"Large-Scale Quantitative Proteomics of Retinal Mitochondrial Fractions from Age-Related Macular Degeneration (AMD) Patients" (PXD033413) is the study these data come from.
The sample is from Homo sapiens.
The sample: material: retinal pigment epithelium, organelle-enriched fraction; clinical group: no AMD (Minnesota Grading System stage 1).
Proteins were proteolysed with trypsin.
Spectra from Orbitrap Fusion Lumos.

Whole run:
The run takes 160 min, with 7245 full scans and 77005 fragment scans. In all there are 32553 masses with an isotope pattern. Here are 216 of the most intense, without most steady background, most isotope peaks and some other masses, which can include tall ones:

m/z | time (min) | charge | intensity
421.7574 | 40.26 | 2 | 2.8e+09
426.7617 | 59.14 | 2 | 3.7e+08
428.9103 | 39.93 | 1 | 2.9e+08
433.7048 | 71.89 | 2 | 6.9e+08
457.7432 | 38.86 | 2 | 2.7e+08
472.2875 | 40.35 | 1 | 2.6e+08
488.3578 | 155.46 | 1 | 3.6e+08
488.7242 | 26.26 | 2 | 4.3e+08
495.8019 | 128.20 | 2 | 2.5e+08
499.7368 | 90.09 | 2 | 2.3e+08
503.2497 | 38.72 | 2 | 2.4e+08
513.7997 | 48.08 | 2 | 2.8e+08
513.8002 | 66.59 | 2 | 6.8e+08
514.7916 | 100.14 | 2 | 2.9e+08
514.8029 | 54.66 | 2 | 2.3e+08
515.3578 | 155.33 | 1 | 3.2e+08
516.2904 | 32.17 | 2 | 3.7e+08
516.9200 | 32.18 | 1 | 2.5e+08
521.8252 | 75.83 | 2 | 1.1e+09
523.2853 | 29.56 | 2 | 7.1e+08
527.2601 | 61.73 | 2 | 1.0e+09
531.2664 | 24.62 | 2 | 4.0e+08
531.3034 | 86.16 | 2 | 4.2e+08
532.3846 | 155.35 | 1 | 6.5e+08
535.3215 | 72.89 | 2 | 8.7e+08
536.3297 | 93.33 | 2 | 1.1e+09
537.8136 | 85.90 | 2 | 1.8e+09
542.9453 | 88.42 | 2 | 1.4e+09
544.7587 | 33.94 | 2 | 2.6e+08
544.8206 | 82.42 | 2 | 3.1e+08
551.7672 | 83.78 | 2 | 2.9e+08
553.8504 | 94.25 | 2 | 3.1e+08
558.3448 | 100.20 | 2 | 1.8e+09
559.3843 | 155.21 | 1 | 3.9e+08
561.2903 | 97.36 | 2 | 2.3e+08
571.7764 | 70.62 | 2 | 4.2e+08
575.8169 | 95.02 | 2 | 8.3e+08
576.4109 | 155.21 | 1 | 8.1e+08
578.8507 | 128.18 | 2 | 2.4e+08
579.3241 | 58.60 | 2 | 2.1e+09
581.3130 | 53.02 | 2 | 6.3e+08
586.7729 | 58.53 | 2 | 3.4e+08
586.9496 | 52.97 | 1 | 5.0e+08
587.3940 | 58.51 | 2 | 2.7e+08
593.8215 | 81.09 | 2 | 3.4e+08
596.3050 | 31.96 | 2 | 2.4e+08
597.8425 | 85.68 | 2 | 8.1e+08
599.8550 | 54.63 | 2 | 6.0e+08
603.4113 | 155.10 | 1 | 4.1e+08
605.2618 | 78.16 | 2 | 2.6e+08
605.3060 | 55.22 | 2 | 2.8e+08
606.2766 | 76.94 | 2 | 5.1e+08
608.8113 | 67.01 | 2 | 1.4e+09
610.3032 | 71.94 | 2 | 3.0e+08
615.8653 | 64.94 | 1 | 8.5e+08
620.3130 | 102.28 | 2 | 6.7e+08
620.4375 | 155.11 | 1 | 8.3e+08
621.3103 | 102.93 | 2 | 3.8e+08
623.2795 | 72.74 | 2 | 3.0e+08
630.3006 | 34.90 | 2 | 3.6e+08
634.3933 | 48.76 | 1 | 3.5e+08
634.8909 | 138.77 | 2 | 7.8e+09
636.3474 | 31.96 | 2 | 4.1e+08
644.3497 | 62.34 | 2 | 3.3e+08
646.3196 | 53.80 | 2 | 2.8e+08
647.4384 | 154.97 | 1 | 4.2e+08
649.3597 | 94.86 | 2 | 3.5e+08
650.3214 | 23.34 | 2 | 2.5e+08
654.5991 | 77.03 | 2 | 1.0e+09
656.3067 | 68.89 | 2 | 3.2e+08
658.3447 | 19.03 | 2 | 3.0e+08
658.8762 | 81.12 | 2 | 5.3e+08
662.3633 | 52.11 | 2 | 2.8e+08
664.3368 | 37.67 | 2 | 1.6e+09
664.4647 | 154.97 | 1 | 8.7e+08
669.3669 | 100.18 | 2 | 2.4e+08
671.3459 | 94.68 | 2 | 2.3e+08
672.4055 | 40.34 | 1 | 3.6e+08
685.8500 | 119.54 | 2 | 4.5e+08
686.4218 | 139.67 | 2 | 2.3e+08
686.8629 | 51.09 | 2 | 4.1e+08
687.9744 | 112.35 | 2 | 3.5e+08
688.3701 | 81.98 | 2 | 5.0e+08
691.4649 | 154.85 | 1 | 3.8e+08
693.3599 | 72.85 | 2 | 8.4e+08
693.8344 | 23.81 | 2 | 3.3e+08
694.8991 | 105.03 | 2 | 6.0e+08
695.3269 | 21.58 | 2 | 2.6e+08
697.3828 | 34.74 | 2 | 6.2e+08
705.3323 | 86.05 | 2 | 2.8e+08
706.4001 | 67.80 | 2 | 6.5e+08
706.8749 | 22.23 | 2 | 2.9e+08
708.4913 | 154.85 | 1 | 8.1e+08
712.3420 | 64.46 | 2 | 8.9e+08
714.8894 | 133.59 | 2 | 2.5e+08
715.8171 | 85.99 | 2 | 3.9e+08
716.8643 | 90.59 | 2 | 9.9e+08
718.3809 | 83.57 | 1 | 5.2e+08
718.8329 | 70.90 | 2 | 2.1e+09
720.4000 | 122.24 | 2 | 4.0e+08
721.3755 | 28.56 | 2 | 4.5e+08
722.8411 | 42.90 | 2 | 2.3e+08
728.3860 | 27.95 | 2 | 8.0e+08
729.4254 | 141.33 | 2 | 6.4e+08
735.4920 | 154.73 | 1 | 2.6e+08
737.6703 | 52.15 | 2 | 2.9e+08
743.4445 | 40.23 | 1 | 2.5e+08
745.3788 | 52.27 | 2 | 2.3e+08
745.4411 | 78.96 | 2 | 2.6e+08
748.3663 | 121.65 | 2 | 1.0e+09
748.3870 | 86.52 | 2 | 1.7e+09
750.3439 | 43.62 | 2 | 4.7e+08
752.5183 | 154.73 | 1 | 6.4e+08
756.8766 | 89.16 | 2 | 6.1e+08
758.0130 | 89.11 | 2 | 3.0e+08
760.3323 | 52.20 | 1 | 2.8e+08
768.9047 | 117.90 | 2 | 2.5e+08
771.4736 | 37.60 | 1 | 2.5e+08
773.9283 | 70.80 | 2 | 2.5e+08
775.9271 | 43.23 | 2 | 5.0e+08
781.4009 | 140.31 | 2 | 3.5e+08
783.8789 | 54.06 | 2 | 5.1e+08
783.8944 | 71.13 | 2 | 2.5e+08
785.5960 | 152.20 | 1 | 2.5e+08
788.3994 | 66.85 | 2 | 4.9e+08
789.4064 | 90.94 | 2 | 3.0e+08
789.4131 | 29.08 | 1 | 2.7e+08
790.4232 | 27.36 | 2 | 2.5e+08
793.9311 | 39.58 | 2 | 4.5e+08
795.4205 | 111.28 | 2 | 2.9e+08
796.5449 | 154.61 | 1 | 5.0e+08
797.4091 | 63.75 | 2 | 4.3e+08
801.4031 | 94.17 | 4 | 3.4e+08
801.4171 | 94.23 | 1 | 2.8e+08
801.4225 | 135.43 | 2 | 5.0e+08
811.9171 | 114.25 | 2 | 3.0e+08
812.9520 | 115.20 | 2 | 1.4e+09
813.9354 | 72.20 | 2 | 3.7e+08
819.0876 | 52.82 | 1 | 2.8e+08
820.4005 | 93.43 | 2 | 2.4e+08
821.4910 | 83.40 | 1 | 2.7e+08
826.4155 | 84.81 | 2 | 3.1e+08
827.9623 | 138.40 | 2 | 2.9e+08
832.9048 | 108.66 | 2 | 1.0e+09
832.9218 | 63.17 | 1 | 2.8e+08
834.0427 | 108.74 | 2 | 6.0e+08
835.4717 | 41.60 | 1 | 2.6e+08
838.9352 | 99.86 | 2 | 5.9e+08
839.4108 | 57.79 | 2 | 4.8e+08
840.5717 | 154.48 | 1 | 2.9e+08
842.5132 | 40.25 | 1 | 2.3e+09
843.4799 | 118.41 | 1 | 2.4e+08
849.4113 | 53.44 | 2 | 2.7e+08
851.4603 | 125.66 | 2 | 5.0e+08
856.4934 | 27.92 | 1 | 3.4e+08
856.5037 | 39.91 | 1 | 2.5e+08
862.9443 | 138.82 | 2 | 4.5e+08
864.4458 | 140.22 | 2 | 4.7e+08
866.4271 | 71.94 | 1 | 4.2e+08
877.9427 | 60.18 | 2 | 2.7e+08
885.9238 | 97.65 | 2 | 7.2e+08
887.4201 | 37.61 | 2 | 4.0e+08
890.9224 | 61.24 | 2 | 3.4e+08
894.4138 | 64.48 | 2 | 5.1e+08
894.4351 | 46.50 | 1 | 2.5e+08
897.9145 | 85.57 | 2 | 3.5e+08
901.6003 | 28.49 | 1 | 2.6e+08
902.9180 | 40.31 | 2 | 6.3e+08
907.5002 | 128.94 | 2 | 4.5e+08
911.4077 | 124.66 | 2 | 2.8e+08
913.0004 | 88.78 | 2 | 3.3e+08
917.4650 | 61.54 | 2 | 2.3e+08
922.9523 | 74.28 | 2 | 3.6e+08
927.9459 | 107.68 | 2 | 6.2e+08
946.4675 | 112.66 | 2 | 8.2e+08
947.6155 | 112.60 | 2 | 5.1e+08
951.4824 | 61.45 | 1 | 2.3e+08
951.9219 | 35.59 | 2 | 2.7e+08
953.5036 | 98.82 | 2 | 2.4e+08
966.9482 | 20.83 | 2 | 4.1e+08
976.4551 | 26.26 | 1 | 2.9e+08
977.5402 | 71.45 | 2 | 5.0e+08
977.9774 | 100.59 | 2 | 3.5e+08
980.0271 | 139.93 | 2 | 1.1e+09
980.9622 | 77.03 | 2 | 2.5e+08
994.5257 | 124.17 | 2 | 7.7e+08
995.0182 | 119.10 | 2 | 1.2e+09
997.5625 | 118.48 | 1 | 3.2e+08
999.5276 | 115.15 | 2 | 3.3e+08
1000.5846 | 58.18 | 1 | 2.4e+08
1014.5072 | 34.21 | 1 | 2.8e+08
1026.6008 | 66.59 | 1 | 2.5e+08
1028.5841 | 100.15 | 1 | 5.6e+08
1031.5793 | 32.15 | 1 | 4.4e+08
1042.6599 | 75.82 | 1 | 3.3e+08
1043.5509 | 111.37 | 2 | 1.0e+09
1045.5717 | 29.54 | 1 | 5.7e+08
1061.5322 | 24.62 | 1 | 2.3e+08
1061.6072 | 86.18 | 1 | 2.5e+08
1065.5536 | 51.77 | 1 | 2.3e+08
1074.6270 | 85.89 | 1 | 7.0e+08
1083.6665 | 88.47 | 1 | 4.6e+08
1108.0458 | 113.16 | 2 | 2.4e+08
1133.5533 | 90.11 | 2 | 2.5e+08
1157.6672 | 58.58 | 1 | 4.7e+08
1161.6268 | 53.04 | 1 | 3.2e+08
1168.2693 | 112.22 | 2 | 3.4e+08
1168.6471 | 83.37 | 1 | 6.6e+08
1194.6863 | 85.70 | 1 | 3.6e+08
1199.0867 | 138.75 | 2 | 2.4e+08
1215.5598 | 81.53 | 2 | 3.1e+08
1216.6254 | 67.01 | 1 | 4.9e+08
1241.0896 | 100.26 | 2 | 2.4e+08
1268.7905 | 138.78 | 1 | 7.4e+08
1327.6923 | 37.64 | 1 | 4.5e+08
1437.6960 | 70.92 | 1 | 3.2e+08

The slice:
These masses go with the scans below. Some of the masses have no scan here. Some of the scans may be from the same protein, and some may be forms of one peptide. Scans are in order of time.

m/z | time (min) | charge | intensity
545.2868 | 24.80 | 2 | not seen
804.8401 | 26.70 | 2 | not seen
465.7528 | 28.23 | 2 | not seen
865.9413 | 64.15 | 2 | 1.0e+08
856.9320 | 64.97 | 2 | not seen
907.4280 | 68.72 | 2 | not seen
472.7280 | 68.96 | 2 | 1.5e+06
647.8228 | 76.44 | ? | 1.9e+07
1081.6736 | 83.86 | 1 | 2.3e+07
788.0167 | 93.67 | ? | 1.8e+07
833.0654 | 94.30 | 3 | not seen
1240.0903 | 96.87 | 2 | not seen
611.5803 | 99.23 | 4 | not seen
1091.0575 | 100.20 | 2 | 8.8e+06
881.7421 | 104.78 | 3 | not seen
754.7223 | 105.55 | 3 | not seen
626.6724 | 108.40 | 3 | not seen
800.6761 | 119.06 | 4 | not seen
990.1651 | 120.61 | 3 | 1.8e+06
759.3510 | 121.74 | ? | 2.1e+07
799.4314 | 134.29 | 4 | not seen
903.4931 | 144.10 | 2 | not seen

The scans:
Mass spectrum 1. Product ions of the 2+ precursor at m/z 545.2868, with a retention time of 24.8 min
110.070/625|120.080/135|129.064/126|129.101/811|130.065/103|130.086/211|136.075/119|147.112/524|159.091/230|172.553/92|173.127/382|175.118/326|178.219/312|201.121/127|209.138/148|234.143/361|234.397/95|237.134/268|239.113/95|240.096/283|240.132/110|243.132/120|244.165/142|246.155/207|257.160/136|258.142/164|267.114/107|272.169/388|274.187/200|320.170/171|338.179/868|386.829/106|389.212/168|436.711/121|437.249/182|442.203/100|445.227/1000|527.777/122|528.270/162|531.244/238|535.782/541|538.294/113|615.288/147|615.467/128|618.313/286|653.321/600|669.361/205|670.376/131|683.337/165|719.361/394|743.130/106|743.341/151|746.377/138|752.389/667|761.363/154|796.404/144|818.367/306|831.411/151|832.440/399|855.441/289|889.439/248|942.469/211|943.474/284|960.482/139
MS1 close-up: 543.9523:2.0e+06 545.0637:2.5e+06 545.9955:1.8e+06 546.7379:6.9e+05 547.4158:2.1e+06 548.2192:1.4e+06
Marked peaks: y1 +K at 147.112, y3 +NQ at 389.212, y5 +TY at 653.321, y6 +V at 752.389, y7 +H at 889.439, y7 2+ at 445.227, b2 +SL at 201.121, b3 +H at 338.179, b4 +V at 437.249, b5 +T at 538.294, y1-H2O at 129.101, y1-NH3 at 130.086, y2-H2O at 257.160, y2-NH3 at 258.142, y7-NH3 2+ at 436.711, b3-H2O at 320.170, a2 at 173.127, int HV-CO at 209.138, int HV at 237.134, imm. H at 110.070, imm. Y at 136.075
Call: SLHVTYNQK, probability 99%

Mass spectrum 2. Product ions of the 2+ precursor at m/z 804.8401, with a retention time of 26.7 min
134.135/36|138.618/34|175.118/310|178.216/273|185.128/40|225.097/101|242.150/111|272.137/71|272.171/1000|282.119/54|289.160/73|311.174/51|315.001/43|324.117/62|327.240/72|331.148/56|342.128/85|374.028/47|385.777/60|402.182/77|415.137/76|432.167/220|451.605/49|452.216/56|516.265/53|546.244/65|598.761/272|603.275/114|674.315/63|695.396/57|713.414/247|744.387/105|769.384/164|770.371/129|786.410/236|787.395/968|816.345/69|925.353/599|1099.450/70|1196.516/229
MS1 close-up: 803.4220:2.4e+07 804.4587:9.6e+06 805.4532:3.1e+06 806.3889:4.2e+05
Marked peaks: y1 +R at 175.118, y2 +P at 272.171, y8 at 816.345, y11 +PDA at 1099.450, y12 +P at 1196.516, y12 2+ at 598.761, b3 +EDP at 342.128, b3-H2O at 324.117
Call: EDPAPPDAAGGEDDPR, probability 90%

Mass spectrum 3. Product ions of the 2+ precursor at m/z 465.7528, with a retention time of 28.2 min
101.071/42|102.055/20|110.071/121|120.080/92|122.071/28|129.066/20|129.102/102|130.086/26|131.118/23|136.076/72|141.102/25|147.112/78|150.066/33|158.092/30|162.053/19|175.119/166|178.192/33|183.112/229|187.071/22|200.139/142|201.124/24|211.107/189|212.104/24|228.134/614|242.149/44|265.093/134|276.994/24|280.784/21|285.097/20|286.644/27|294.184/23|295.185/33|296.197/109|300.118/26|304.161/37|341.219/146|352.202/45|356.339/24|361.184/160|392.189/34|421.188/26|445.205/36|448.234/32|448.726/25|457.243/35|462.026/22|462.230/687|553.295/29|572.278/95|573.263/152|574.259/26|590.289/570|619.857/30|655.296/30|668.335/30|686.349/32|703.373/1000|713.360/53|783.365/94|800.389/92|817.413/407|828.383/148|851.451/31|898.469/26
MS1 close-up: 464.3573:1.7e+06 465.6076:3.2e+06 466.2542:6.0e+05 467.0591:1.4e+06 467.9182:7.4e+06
Marked peaks: y1 +R at 175.119, y2 +E at 304.161, y3 +G at 361.184, y4 +T at 462.230, y5 +Q at 590.289, y6 +L at 703.373, y7 +N at 817.413, b2 +LN at 228.134, b3 +L at 341.219, y1-NH3 at 158.092, y4-NH3 at 445.205, y5-H2O at 572.278, y5-NH3 at 573.263, y5-H2O 2+ at 286.644, y6-NH3 at 686.349, y7-NH3 at 800.389, b2-NH3 at 211.107, b5-NH3 at 553.295, a2 at 200.139, prec-NH3 2+ at 457.243, int GE at 187.071, int LQ at 242.149, imm. Q at 101.071, imm. E at 102.055
Call: LNLQTGER, probability 99%

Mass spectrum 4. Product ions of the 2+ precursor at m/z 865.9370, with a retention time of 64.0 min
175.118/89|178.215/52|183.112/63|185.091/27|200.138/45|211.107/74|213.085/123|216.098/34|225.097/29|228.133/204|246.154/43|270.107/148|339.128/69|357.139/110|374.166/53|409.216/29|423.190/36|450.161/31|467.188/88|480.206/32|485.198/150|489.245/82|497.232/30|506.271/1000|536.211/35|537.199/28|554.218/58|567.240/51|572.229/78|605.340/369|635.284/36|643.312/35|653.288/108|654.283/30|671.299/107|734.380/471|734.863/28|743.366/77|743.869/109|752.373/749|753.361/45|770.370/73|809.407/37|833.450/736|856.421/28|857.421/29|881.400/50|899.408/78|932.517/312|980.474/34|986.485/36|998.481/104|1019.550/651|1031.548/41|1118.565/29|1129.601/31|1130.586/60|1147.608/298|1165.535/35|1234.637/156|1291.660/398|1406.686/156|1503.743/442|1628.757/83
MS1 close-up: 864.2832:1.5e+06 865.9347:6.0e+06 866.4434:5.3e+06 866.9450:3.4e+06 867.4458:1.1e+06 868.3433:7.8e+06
Marked peaks: y1 +R at 175.118, y2 +A at 246.154, y3 +Y at 409.216, y4 +P at 506.271, y5 +V at 605.340, y6 +E at 734.380, y7 +V at 833.450, y8 +V at 932.517, y9 +S at 1019.550, y10 +Q at 1147.608, y11 +S at 1234.637, y12 +G at 1291.660, y13 +D at 1406.686, y14 +P at 1503.743, y14 2+ at 752.373, b2 +IN at 228.133, b5 +PDG at 497.232, y4-NH3 at 489.245, y10-H2O at 1129.601, y10-NH3 at 1130.586, y14-H2O 2+ at 743.366, b2-NH3 at 211.107, b4-NH3 at 423.190, b5-NH3 at 480.206, b6-NH3 at 567.240, b9-NH3 at 881.400, b10-NH3 at 980.474, a2 at 200.138, prec-NH3 2+ at 857.421, int PD-CO at 185.091, int PD at 213.085, int SQ at 216.098, int PDG at 270.107, int PDGS at 357.139, int PDGSQ at 485.198, int PDGSQS at 572.229, y14-H2O 2+ M+1 at 743.869
Call: INPDGSQSVVEVPYAR, probability 99%

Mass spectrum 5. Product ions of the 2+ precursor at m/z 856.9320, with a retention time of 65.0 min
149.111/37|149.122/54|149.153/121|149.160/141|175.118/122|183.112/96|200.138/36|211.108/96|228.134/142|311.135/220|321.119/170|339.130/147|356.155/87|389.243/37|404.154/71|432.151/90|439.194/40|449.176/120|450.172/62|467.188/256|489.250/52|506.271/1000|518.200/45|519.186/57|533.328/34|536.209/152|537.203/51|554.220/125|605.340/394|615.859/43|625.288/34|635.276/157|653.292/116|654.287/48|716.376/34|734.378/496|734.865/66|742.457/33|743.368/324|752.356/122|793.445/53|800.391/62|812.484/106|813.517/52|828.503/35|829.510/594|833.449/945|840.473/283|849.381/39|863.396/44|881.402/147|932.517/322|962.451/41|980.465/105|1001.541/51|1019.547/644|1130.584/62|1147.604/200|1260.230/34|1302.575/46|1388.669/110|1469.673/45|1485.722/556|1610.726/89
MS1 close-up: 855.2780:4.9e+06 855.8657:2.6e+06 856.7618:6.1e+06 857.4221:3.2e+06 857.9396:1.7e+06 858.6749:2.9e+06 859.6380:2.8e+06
Relative to scan 4, this peptide measures about 18.01 Da lighter. The peaks in common include that scan's y1, y4, y5, y6, y7, y8, y9 and y10. Shifted by that mass, divided by the ion's charge: that scan's y13 to 1388.669, y14 to 1485.722, y14 2+ to 743.368.
Marked peaks: y1 +R at 175.118, y4 +PYA at 506.271, y5 +V at 605.340, y6 +E at 734.378, y7 +V at 833.449, y8 +V at 932.517, y9 +S at 1019.547, y10 +Q at 1147.604, y13 +D(-h2o)GS at 1388.669, y14 +P at 1485.722, y14 2+ at 743.368, y15 2+ +N at 800.391, b2 +IN at 228.134, y4-NH3 at 489.250, y6-H2O at 716.376, y9-H2O at 1001.541, y10-NH3 at 1130.584, b2-NH3 at 211.108, b10-NH3 at 962.451, a2 at 200.138, int PD(-h2o)GS at 339.130, int PD(-h2o)GSQ at 467.188, int PD(-h2o)GSQS at 554.220
Call: INPD(-h2o)GSQSVVEVPYAR, probability 70%; INPDGS(-h2o)QSVVEVPYAR, probability 20%
Too few site-determining ions to place the modification firmly.

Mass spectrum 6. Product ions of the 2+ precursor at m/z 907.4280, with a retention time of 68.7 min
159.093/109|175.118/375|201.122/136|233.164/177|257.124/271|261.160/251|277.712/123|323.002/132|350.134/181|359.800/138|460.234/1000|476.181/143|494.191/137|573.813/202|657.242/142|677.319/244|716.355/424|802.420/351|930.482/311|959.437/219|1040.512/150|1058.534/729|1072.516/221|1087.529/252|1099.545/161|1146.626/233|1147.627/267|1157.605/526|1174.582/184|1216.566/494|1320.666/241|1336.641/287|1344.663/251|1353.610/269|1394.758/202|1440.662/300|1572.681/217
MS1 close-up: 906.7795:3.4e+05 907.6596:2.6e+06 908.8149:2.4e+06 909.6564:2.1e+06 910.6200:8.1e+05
Marked peaks: y1 +R at 175.118, y4 +PGM at 460.234, y7 +TLQ at 802.420, y8 +Q at 930.482, y9 +Q at 1058.534, y10 +V at 1157.605, y11 +Y at 1320.666, b5 at 494.191, b6 +Y at 657.242, y9-H2O at 1040.512, y12-H2O 2+ at 716.355, b5-H2O at 476.181, int QQ at 257.124, int YGE at 350.134
Call: SGYGEYVQQTLQPGMR, probability 90%

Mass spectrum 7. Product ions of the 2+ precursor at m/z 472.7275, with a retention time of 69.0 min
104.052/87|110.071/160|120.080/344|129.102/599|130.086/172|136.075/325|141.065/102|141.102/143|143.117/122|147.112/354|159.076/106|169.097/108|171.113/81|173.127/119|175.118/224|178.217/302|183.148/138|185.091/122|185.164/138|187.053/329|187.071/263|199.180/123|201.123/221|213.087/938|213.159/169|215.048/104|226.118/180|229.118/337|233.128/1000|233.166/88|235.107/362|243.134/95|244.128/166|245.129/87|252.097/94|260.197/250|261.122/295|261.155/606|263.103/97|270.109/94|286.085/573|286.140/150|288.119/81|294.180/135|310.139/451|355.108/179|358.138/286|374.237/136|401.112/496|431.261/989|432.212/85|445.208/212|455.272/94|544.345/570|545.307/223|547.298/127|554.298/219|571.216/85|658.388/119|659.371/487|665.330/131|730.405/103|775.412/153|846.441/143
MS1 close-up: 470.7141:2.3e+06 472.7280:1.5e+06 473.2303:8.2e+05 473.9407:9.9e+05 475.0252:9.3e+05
Marked peaks: y1 +K at 147.112, y2 +N at 261.155, y3 +L at 374.237, y4 +G at 431.261, y5 +L at 544.345, y6 +D at 659.371, y7 +A at 730.405, b2 +C(pyrocam)A at 215.048, b3 +A at 286.085, b4 +D at 401.112, b6 +LG at 571.216, y1-H2O at 129.102, y1-NH3 at 130.086, y2-NH3 at 244.128, a2 at 187.053, int DLG at 286.140
Call: C(pyrocam)AADLGLNK, probability 75%

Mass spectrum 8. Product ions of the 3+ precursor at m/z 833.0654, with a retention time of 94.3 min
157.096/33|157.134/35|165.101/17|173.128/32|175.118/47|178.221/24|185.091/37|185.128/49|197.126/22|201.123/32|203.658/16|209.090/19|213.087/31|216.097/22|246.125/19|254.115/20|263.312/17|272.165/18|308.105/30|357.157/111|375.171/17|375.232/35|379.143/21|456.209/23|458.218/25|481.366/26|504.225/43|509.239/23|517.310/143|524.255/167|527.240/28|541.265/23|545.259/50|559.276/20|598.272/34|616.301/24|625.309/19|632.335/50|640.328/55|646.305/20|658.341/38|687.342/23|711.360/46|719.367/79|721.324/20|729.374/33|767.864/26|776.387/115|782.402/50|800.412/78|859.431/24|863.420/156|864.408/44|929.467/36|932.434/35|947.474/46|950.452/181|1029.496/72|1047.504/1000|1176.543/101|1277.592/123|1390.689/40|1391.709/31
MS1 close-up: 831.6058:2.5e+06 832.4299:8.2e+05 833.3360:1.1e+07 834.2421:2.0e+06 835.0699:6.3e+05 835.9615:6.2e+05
Marked peaks: y1 +R at 175.118, y3 +SI at 375.232, y5 +AA at 517.310, y6 +D at 632.335, y7 +S at 719.367, y8 +G at 776.387, y9 +S at 863.420, y10 +S at 950.452, y11 +P at 1047.504, y11 2+ at 524.255, y12 +E at 1176.543, y13 +T at 1277.592, y14 +L at 1390.689, b2 +LA at 185.128, b5 +SGE at 458.218, b6 +T at 559.276, b7 +V at 658.341, b8 +A at 729.374, b9 +A at 800.412, b10 +F at 947.474, y10-H2O at 932.434, y11-H2O at 1029.496, b6-H2O at 541.265, b7-H2O at 640.328, b8-H2O at 711.360, b9-H2O at 782.402, b10-H2O at 929.467, a2 at 157.134, int PS-CO at 157.096, int TV-CO at 173.128, int PS at 185.091, int TV at 201.123, int ASG at 216.097, int FC(cam) at 308.105, int C(cam)LT-H2O at 357.157, int C(cam)LT at 375.171, int AFC(cam) at 379.143
Call: LASGETVAAFC(cam)LTEPSSGSDAASIR, probability 99%

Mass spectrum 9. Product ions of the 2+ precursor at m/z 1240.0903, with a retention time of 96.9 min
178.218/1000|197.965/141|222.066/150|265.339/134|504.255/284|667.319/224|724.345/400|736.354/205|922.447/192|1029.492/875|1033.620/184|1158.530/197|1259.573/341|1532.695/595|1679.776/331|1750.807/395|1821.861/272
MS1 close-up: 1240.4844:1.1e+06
Marked peaks: y11 at 1029.492, y12 +E at 1158.530, y13 +T at 1259.573, y15 +C(cam)L at 1532.695, y16 +F at 1679.776, y17 +A at 1750.807, y18 +A at 1821.861
Call: LASGETVAAFC(cam)LTEPSSGSD(-h2o)AASIR, probability 15%; LASGETVAAFC(cam)LTEPS(-h2o)SGSDAASIR, probability 5%; LASGETVAAFC(cam)LTEPSS(-h2o)GSDAASIR, probability 5%; LASGETVAAFC(cam)LTEPSSGS(-h2o)DAASIR, probability 5%
Too few site-determining ions to place the modification firmly.

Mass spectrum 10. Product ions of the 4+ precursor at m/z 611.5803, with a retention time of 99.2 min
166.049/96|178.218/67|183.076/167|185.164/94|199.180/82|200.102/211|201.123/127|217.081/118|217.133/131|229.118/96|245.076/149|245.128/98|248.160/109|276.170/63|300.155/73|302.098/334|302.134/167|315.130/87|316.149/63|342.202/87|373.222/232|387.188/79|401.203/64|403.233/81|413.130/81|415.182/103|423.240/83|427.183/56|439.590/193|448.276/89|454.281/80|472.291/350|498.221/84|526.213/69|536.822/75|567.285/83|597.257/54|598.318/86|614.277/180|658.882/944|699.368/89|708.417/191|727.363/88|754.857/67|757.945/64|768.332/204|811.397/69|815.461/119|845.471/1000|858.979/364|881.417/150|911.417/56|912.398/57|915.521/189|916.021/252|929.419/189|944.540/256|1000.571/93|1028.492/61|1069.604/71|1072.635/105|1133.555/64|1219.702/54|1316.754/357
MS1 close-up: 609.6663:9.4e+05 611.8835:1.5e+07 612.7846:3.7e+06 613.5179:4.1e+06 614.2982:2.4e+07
Marked peaks: y2 +TK at 248.160, y4 +TV at 448.276, y8 at 845.471, y8 2+ at 423.240, y9 +V at 944.540, y10 +K at 1072.635, y10 2+ at 536.822, y11 +F at 1219.702, y12 +P at 1316.754, y12 2+ at 658.882, y12 3+ at 439.590, y13 2+ +V at 708.417, y14 2+ +V at 757.945, y15 2+ +D at 815.461, y16 2+ +S at 858.979, y17 2+ +L at 915.521, y19 2+ +GL at 1000.571, b2 +AQ at 200.102, b3 +D at 315.130, b6 +EGL at 614.277, b7 +L at 727.363, b9 +SD at 929.419, b10 +V at 1028.492, b2-NH3 at 183.076, b6-NH3 at 597.257, b9-H2O at 911.417, b9-NH3 at 912.398, a7 at 699.368, int LS at 201.123, int DT at 217.081, int PF-CO at 217.133, int DE at 245.076, int PF at 245.128, int FK at 276.170, int EGL at 300.155, int DEG at 302.098, int SDV at 302.134, int LSD at 316.149, int PFK at 373.222, int SDVV at 401.203, int DEGL at 415.182, int VPFK at 472.291, int PGKDTV at 598.318, y17 2+ M+1 at 916.021
Call: AQDEGLLSDVVPFKVPGKDTVTK, probability 99%

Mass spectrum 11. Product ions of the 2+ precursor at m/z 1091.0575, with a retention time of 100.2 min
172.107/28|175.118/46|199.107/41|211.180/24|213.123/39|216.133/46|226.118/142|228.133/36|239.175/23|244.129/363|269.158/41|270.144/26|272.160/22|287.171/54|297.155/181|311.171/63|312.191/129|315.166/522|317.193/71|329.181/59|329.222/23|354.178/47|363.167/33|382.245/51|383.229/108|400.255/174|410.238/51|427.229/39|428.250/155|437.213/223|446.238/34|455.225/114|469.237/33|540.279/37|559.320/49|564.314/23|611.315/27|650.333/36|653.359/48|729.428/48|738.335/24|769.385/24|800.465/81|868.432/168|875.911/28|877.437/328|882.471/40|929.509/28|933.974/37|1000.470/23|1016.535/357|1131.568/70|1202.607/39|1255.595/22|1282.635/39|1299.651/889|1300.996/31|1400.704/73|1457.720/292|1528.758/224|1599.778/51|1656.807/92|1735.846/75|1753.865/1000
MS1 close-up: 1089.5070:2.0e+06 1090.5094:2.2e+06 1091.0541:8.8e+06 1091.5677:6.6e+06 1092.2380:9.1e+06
Marked peaks: y1 +R at 175.118, y3 +AA at 317.193, y4 +E at 446.238, y5 +L at 559.320, y7 +GL at 729.428, y8 +A at 800.465, y9 +E at 929.509, y10 +S at 1016.535, y11 +D at 1131.568, y12 +A at 1202.607, y13 +P at 1299.651, y13 2+ at 650.333, y14 +T at 1400.704, y15 +G at 1457.720, y16 +A at 1528.758, y17 +A at 1599.778, y18 +G at 1656.807, y19 +P at 1753.865, y19 2+ at 877.437, y20 2+ +L at 933.974, b3 +SGV at 244.129, b4 +A at 315.166, b5 +L at 428.250, b8 +PGA at 653.359, b11 +AGT at 882.471, y13-NH3 at 1282.635, y19-H2O at 1735.846, y19-H2O 2+ at 868.432, b3-H2O at 226.118, b4-H2O at 297.155, b5-H2O at 410.238, b7-H2O at 564.314, a3 at 216.133, a4 at 287.171, a5 at 400.255, int TP at 199.107, int GVA at 228.133, int TPA at 270.144, int PGAAG at 354.178, int PGAAGT at 455.225
Call: SGVALPGAAGTPADSEAGLLEAAR, probability 99%

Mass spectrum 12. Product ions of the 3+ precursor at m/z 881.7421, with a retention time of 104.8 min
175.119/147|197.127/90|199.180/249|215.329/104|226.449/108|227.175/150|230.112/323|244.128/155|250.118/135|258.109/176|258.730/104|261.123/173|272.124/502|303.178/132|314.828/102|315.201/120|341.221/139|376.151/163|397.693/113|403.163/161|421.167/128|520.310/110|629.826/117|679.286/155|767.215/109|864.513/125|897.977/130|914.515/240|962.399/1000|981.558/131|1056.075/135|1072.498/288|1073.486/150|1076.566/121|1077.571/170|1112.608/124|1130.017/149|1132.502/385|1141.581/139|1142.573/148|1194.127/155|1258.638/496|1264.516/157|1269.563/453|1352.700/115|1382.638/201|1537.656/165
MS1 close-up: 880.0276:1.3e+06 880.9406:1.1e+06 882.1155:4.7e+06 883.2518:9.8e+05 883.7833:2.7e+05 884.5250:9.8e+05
Marked peaks: y1 +R at 175.119, y2 +Q at 303.178, y5 +C(cam)SE at 679.286, y8 +PAD at 962.399, y10 +GI at 1132.502, y11 +H at 1269.563, y12 +I at 1382.638, y18 2+ at 1072.498, y19 2+ +D at 1130.017, b3 +GDV at 272.124, a3 at 244.128, int DPY at 376.151, int C(cam)IE at 403.163
Call: GDVIDPYVC(cam)IEIHGIPADC(cam)SEQR, probability 90%

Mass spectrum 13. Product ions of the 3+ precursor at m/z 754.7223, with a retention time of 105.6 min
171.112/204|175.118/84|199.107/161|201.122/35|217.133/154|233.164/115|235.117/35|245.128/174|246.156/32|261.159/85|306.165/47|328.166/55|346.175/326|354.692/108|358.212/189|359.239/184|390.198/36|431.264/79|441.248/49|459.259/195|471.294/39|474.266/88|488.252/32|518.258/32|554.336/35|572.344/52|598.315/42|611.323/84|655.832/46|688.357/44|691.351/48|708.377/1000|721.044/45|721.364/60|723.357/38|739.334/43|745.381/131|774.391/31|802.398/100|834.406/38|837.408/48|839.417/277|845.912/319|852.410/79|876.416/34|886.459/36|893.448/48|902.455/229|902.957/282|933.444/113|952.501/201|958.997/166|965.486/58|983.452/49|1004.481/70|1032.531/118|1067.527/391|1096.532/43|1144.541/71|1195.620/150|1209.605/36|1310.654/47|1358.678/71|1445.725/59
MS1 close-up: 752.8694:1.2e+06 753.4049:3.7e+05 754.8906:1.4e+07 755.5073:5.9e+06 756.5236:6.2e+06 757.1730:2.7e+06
Marked peaks: y1 +R at 175.118, y2 +A at 246.156, y3 +L at 359.239, y4 +D at 474.266, y5 +H at 611.323, y5 2+ at 306.165, y6 +P at 708.377, y6 2+ at 354.692, y7 +M at 839.417, y8 +L at 952.501, y11 +YKD at 1358.678, y12 +S at 1445.725, y12 2+ at 723.357, y14 2+ +GT at 802.398, y15 2+ +S at 845.912, y16 2+ +L at 902.455, y17 2+ +L at 958.997, y18 2+ +F at 1032.531, y19 3+ +P at 721.044, b2 +TP at 199.107, b3 +F at 346.175, b4 +L at 459.259, b5 +L at 572.344, b10 at 1067.527, b11 2+ +K at 598.315, b12 +D at 1310.654, b12 2+ at 655.832, y6-NH3 at 691.351, y16-H2O 2+ at 893.448, b3-H2O at 328.166, b4-H2O at 441.248, b5-H2O at 554.336, b9-H2O at 886.459, a2 at 171.112, a4 at 431.264, int LS at 201.122, int PF-CO at 217.133, int FL-CO at 233.164, int PH at 235.117, int PF at 245.128, int FL at 261.159, int PFL at 358.212, int PFLL at 471.294, int KDLM at 488.252, y16 2+ M+1 at 902.957
Call: TPFLLSGTSYKDLMPHDLAR, probability 99%

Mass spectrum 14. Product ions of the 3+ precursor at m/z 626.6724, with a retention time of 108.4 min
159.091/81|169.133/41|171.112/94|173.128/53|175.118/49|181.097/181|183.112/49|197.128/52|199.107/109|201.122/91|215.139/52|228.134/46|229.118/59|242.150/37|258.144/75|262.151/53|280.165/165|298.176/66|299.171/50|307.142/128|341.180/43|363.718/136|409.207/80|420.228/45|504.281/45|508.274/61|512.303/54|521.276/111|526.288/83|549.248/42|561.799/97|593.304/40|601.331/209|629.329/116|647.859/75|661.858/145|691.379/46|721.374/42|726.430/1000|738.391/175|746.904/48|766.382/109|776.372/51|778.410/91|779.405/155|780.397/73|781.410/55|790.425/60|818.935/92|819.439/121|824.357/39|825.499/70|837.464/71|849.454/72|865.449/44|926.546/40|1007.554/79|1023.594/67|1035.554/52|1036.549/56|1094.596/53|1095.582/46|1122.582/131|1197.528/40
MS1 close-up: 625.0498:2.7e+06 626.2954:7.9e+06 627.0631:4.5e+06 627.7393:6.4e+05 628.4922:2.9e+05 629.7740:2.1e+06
Marked peaks: y1 +R at 175.118, y2 +S at 262.151, y4 +EL at 504.281, y5 +P at 601.331, y6 +H at 738.391, y7 +V at 837.464, y9 +GL at 1007.554, y10 +S(fo) at 1122.582, y10 2+ at 561.799, y12 2+ +SL at 661.858, y14 2+ +GL at 746.904, y15 2+ +S at 790.425, y16 2+ +G at 818.935, b3 +AGL at 242.150, b4 +G at 299.171, y7-H2O at 819.439, int GLG at 228.134, int LGS at 258.144
Call: AGLGSGLSLS(fo)GLVHPELSR, probability 75%

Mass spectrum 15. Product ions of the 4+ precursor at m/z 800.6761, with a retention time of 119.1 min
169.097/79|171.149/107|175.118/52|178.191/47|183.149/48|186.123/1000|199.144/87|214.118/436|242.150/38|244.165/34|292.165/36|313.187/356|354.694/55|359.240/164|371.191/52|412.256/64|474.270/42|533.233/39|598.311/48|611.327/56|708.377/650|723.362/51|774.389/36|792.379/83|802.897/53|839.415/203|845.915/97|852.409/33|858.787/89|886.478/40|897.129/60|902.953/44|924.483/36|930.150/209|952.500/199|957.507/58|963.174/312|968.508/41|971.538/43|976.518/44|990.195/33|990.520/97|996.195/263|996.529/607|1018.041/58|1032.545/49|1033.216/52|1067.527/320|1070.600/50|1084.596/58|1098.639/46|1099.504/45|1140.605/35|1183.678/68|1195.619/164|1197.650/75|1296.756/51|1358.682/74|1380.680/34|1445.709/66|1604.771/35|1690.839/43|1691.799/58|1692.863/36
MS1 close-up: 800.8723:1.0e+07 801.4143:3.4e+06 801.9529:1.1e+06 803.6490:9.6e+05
Compared with scan 13, this peptide measures about 937.53 Da heavier. Recurring here: that scan's y6 2+, y7, y8, y11, y12, y12 2+, y15 2+ and y18 2+.
Marked peaks: y1 +R at 175.118, y3 +LA at 359.240, y4 +D at 474.270, y5 +H at 611.327, y6 +P at 708.377, y6 2+ at 354.694, y7 +M at 839.415, y8 +L at 952.500, y9 +D at 1067.527, y10 +K at 1195.619, y10 2+ at 598.311, y11 +Y at 1358.682, y12 +S at 1445.709, y12 2+ at 723.362, y15 +SGT at 1690.839, y15 2+ at 845.915, y18 2+ +FLL at 1032.545, y23 3+ at 858.787, y24 3+ +D at 897.129, y25 3+ +V at 930.150, y26 3+ +V at 963.174, y27 3+ +V at 996.195, b2 +NV at 214.118, b3 +V at 313.187, b4 +V at 412.256, a2 at 186.123, int VV-CO at 171.149, int VV at 199.144, int YK at 292.165, int VVDG at 371.191, y27 3+ M+1 at 996.529
Call: NVVVVDGVRTPFLLSGTSYKDLMPHDLAR, probability 99%

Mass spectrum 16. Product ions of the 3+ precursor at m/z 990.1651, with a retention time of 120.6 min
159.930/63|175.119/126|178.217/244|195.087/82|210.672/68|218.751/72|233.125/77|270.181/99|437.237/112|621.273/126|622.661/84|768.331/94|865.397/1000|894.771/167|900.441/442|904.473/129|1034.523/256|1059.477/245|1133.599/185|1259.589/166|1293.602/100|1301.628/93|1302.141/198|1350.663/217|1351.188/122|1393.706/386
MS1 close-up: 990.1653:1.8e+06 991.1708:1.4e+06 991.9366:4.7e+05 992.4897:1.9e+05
Marked peaks: y1 +R at 175.119, y6 at 621.273, y8 +PF at 865.397, y10 +GH at 1059.477, y12 +SL at 1259.589, y24 2+ at 1301.628, y25 3+ +P at 900.441, b3 +VGL at 270.181, int PPLE at 437.237
Call: VGLPPLEKFNNWGGSLSLGHPFGATGC(cam)R, probability 90%

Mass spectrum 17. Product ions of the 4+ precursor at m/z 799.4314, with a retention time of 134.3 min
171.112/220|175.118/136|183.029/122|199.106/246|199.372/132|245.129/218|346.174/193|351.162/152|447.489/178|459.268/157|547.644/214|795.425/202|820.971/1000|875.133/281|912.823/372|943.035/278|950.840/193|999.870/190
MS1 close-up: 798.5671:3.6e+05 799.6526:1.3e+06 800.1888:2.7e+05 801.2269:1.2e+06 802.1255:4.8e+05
Compared with scan 13, this peptide measures about 932.55 Da heavier. Recurring here: that scan's b2, b3, b4 and y1. Shifted by that mass, divided by the ion's charge: that scan's y6 2+ to 820.971 (y15 2+ here).
Marked peaks: y1 +R at 175.118, y15 2+ at 820.971, y15 3+ at 547.644, y17 2+ +LM at 943.035, y24 3+ at 875.133, y25 3+ +L at 912.823, b2 +TP at 199.106, b3 +F at 346.174, b4 +L at 459.268, a2 at 171.112, int PF at 245.129
Call: TPFLLSGTSYKDLMPHDLARAALTGLLHR, probability 90%

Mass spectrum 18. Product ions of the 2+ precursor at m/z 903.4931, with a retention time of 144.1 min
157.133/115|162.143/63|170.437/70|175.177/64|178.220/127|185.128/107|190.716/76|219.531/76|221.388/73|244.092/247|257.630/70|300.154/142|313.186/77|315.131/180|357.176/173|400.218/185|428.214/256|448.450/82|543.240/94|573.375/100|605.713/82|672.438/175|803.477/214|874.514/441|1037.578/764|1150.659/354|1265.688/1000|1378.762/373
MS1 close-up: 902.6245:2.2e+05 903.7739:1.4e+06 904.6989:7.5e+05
Marked peaks: y5 at 573.375, y6 +V at 672.438, y7 +M at 803.477, y8 +A at 874.514, y9 +Y at 1037.578, y10 +L at 1150.659, y11 +D at 1265.688, y12 +I at 1378.762, b2 +LA at 185.128, b3 +D at 300.154, b4 +G at 357.176, b5 +A at 428.214, a2 at 157.133, a5 at 400.218, int ADG at 244.092, int ADGA at 315.131
Call: LADGAIDLYAMVVVLSR, probability 99%

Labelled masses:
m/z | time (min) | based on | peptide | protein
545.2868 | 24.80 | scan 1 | SLHVTYNQK | DHRSX
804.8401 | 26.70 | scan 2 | EDPAPPDAAGGEDDPR | PLCL1
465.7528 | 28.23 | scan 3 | LNLQTGER | SIL1
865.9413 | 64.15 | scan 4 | INPDGSQSVVEVPYAR | CNPY2
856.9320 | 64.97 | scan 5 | INPD(-h2o)GSQSVVEVPYAR (site uncertain) | CNPY2
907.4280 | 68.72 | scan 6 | SGYGEYVQQTLQPGMR | CUL9
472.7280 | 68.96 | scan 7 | C(pyrocam)AADLGLNK (uncertain) | HINT1, if the peptide is right
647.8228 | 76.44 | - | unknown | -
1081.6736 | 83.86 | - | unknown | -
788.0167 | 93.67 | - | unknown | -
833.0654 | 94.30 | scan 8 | LASGETVAAFC(cam)LTEPSSGSDAASIR | ACADVL
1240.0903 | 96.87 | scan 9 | LASGETVAAFC(cam)LTEPSSGSD(-h2o)AASIR (only a guess) | ACADVL, if the peptide is right
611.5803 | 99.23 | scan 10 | AQDEGLLSDVVPFKVPGKDTVTK | HADHB
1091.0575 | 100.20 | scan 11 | SGVALPGAAGTPADSEAGLLEAAR | PLCL1
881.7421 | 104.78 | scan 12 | GDVIDPYVC(cam)IEIHGIPADC(cam)SEQR | PLCL1
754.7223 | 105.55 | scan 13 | TPFLLSGTSYKDLMPHDLAR | HADHB
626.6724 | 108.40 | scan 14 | AGLGSGLSLS(fo)GLVHPELSR (uncertain) | ACADVL, if the peptide is right
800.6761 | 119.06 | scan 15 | NVVVVDGVRTPFLLSGTSYKDLMPHDLAR | HADHB
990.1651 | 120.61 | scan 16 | VGLPPLEKFNNWGGSLSLGHPFGATGC(cam)R | HADHB
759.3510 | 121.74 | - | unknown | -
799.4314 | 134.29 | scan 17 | TPFLLSGTSYKDLMPHDLARAALTGLLHR | HADHB
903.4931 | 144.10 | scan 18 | LADGAIDLYAMVVVLSR | ACADVL

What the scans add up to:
- Scans 2, 11 and 12: 3 peptides of Inactive phospholipase C-like protein 1 (PLCL1, Q15111). These scans cover residues 9-24, 47-70 and 743-765 of its 1095 residues.
- Scans 8 and 18: 2 peptides of Very long-chain specific acyl-CoA dehydrogenase, mitochondrial (ACADVL, P49748). These scans cover residues 205-229 and 568-584 of its 655 residues. Scans 9 and 14 may belong here too.
- Scans 10, 13, 15, 16 and 17: 5 peptides of Trifunctional enzyme subunit beta, mitochondrial (HADHB, P55084). These scans cover residues 53-90, 255-277 and 409-436 of its 474 residues.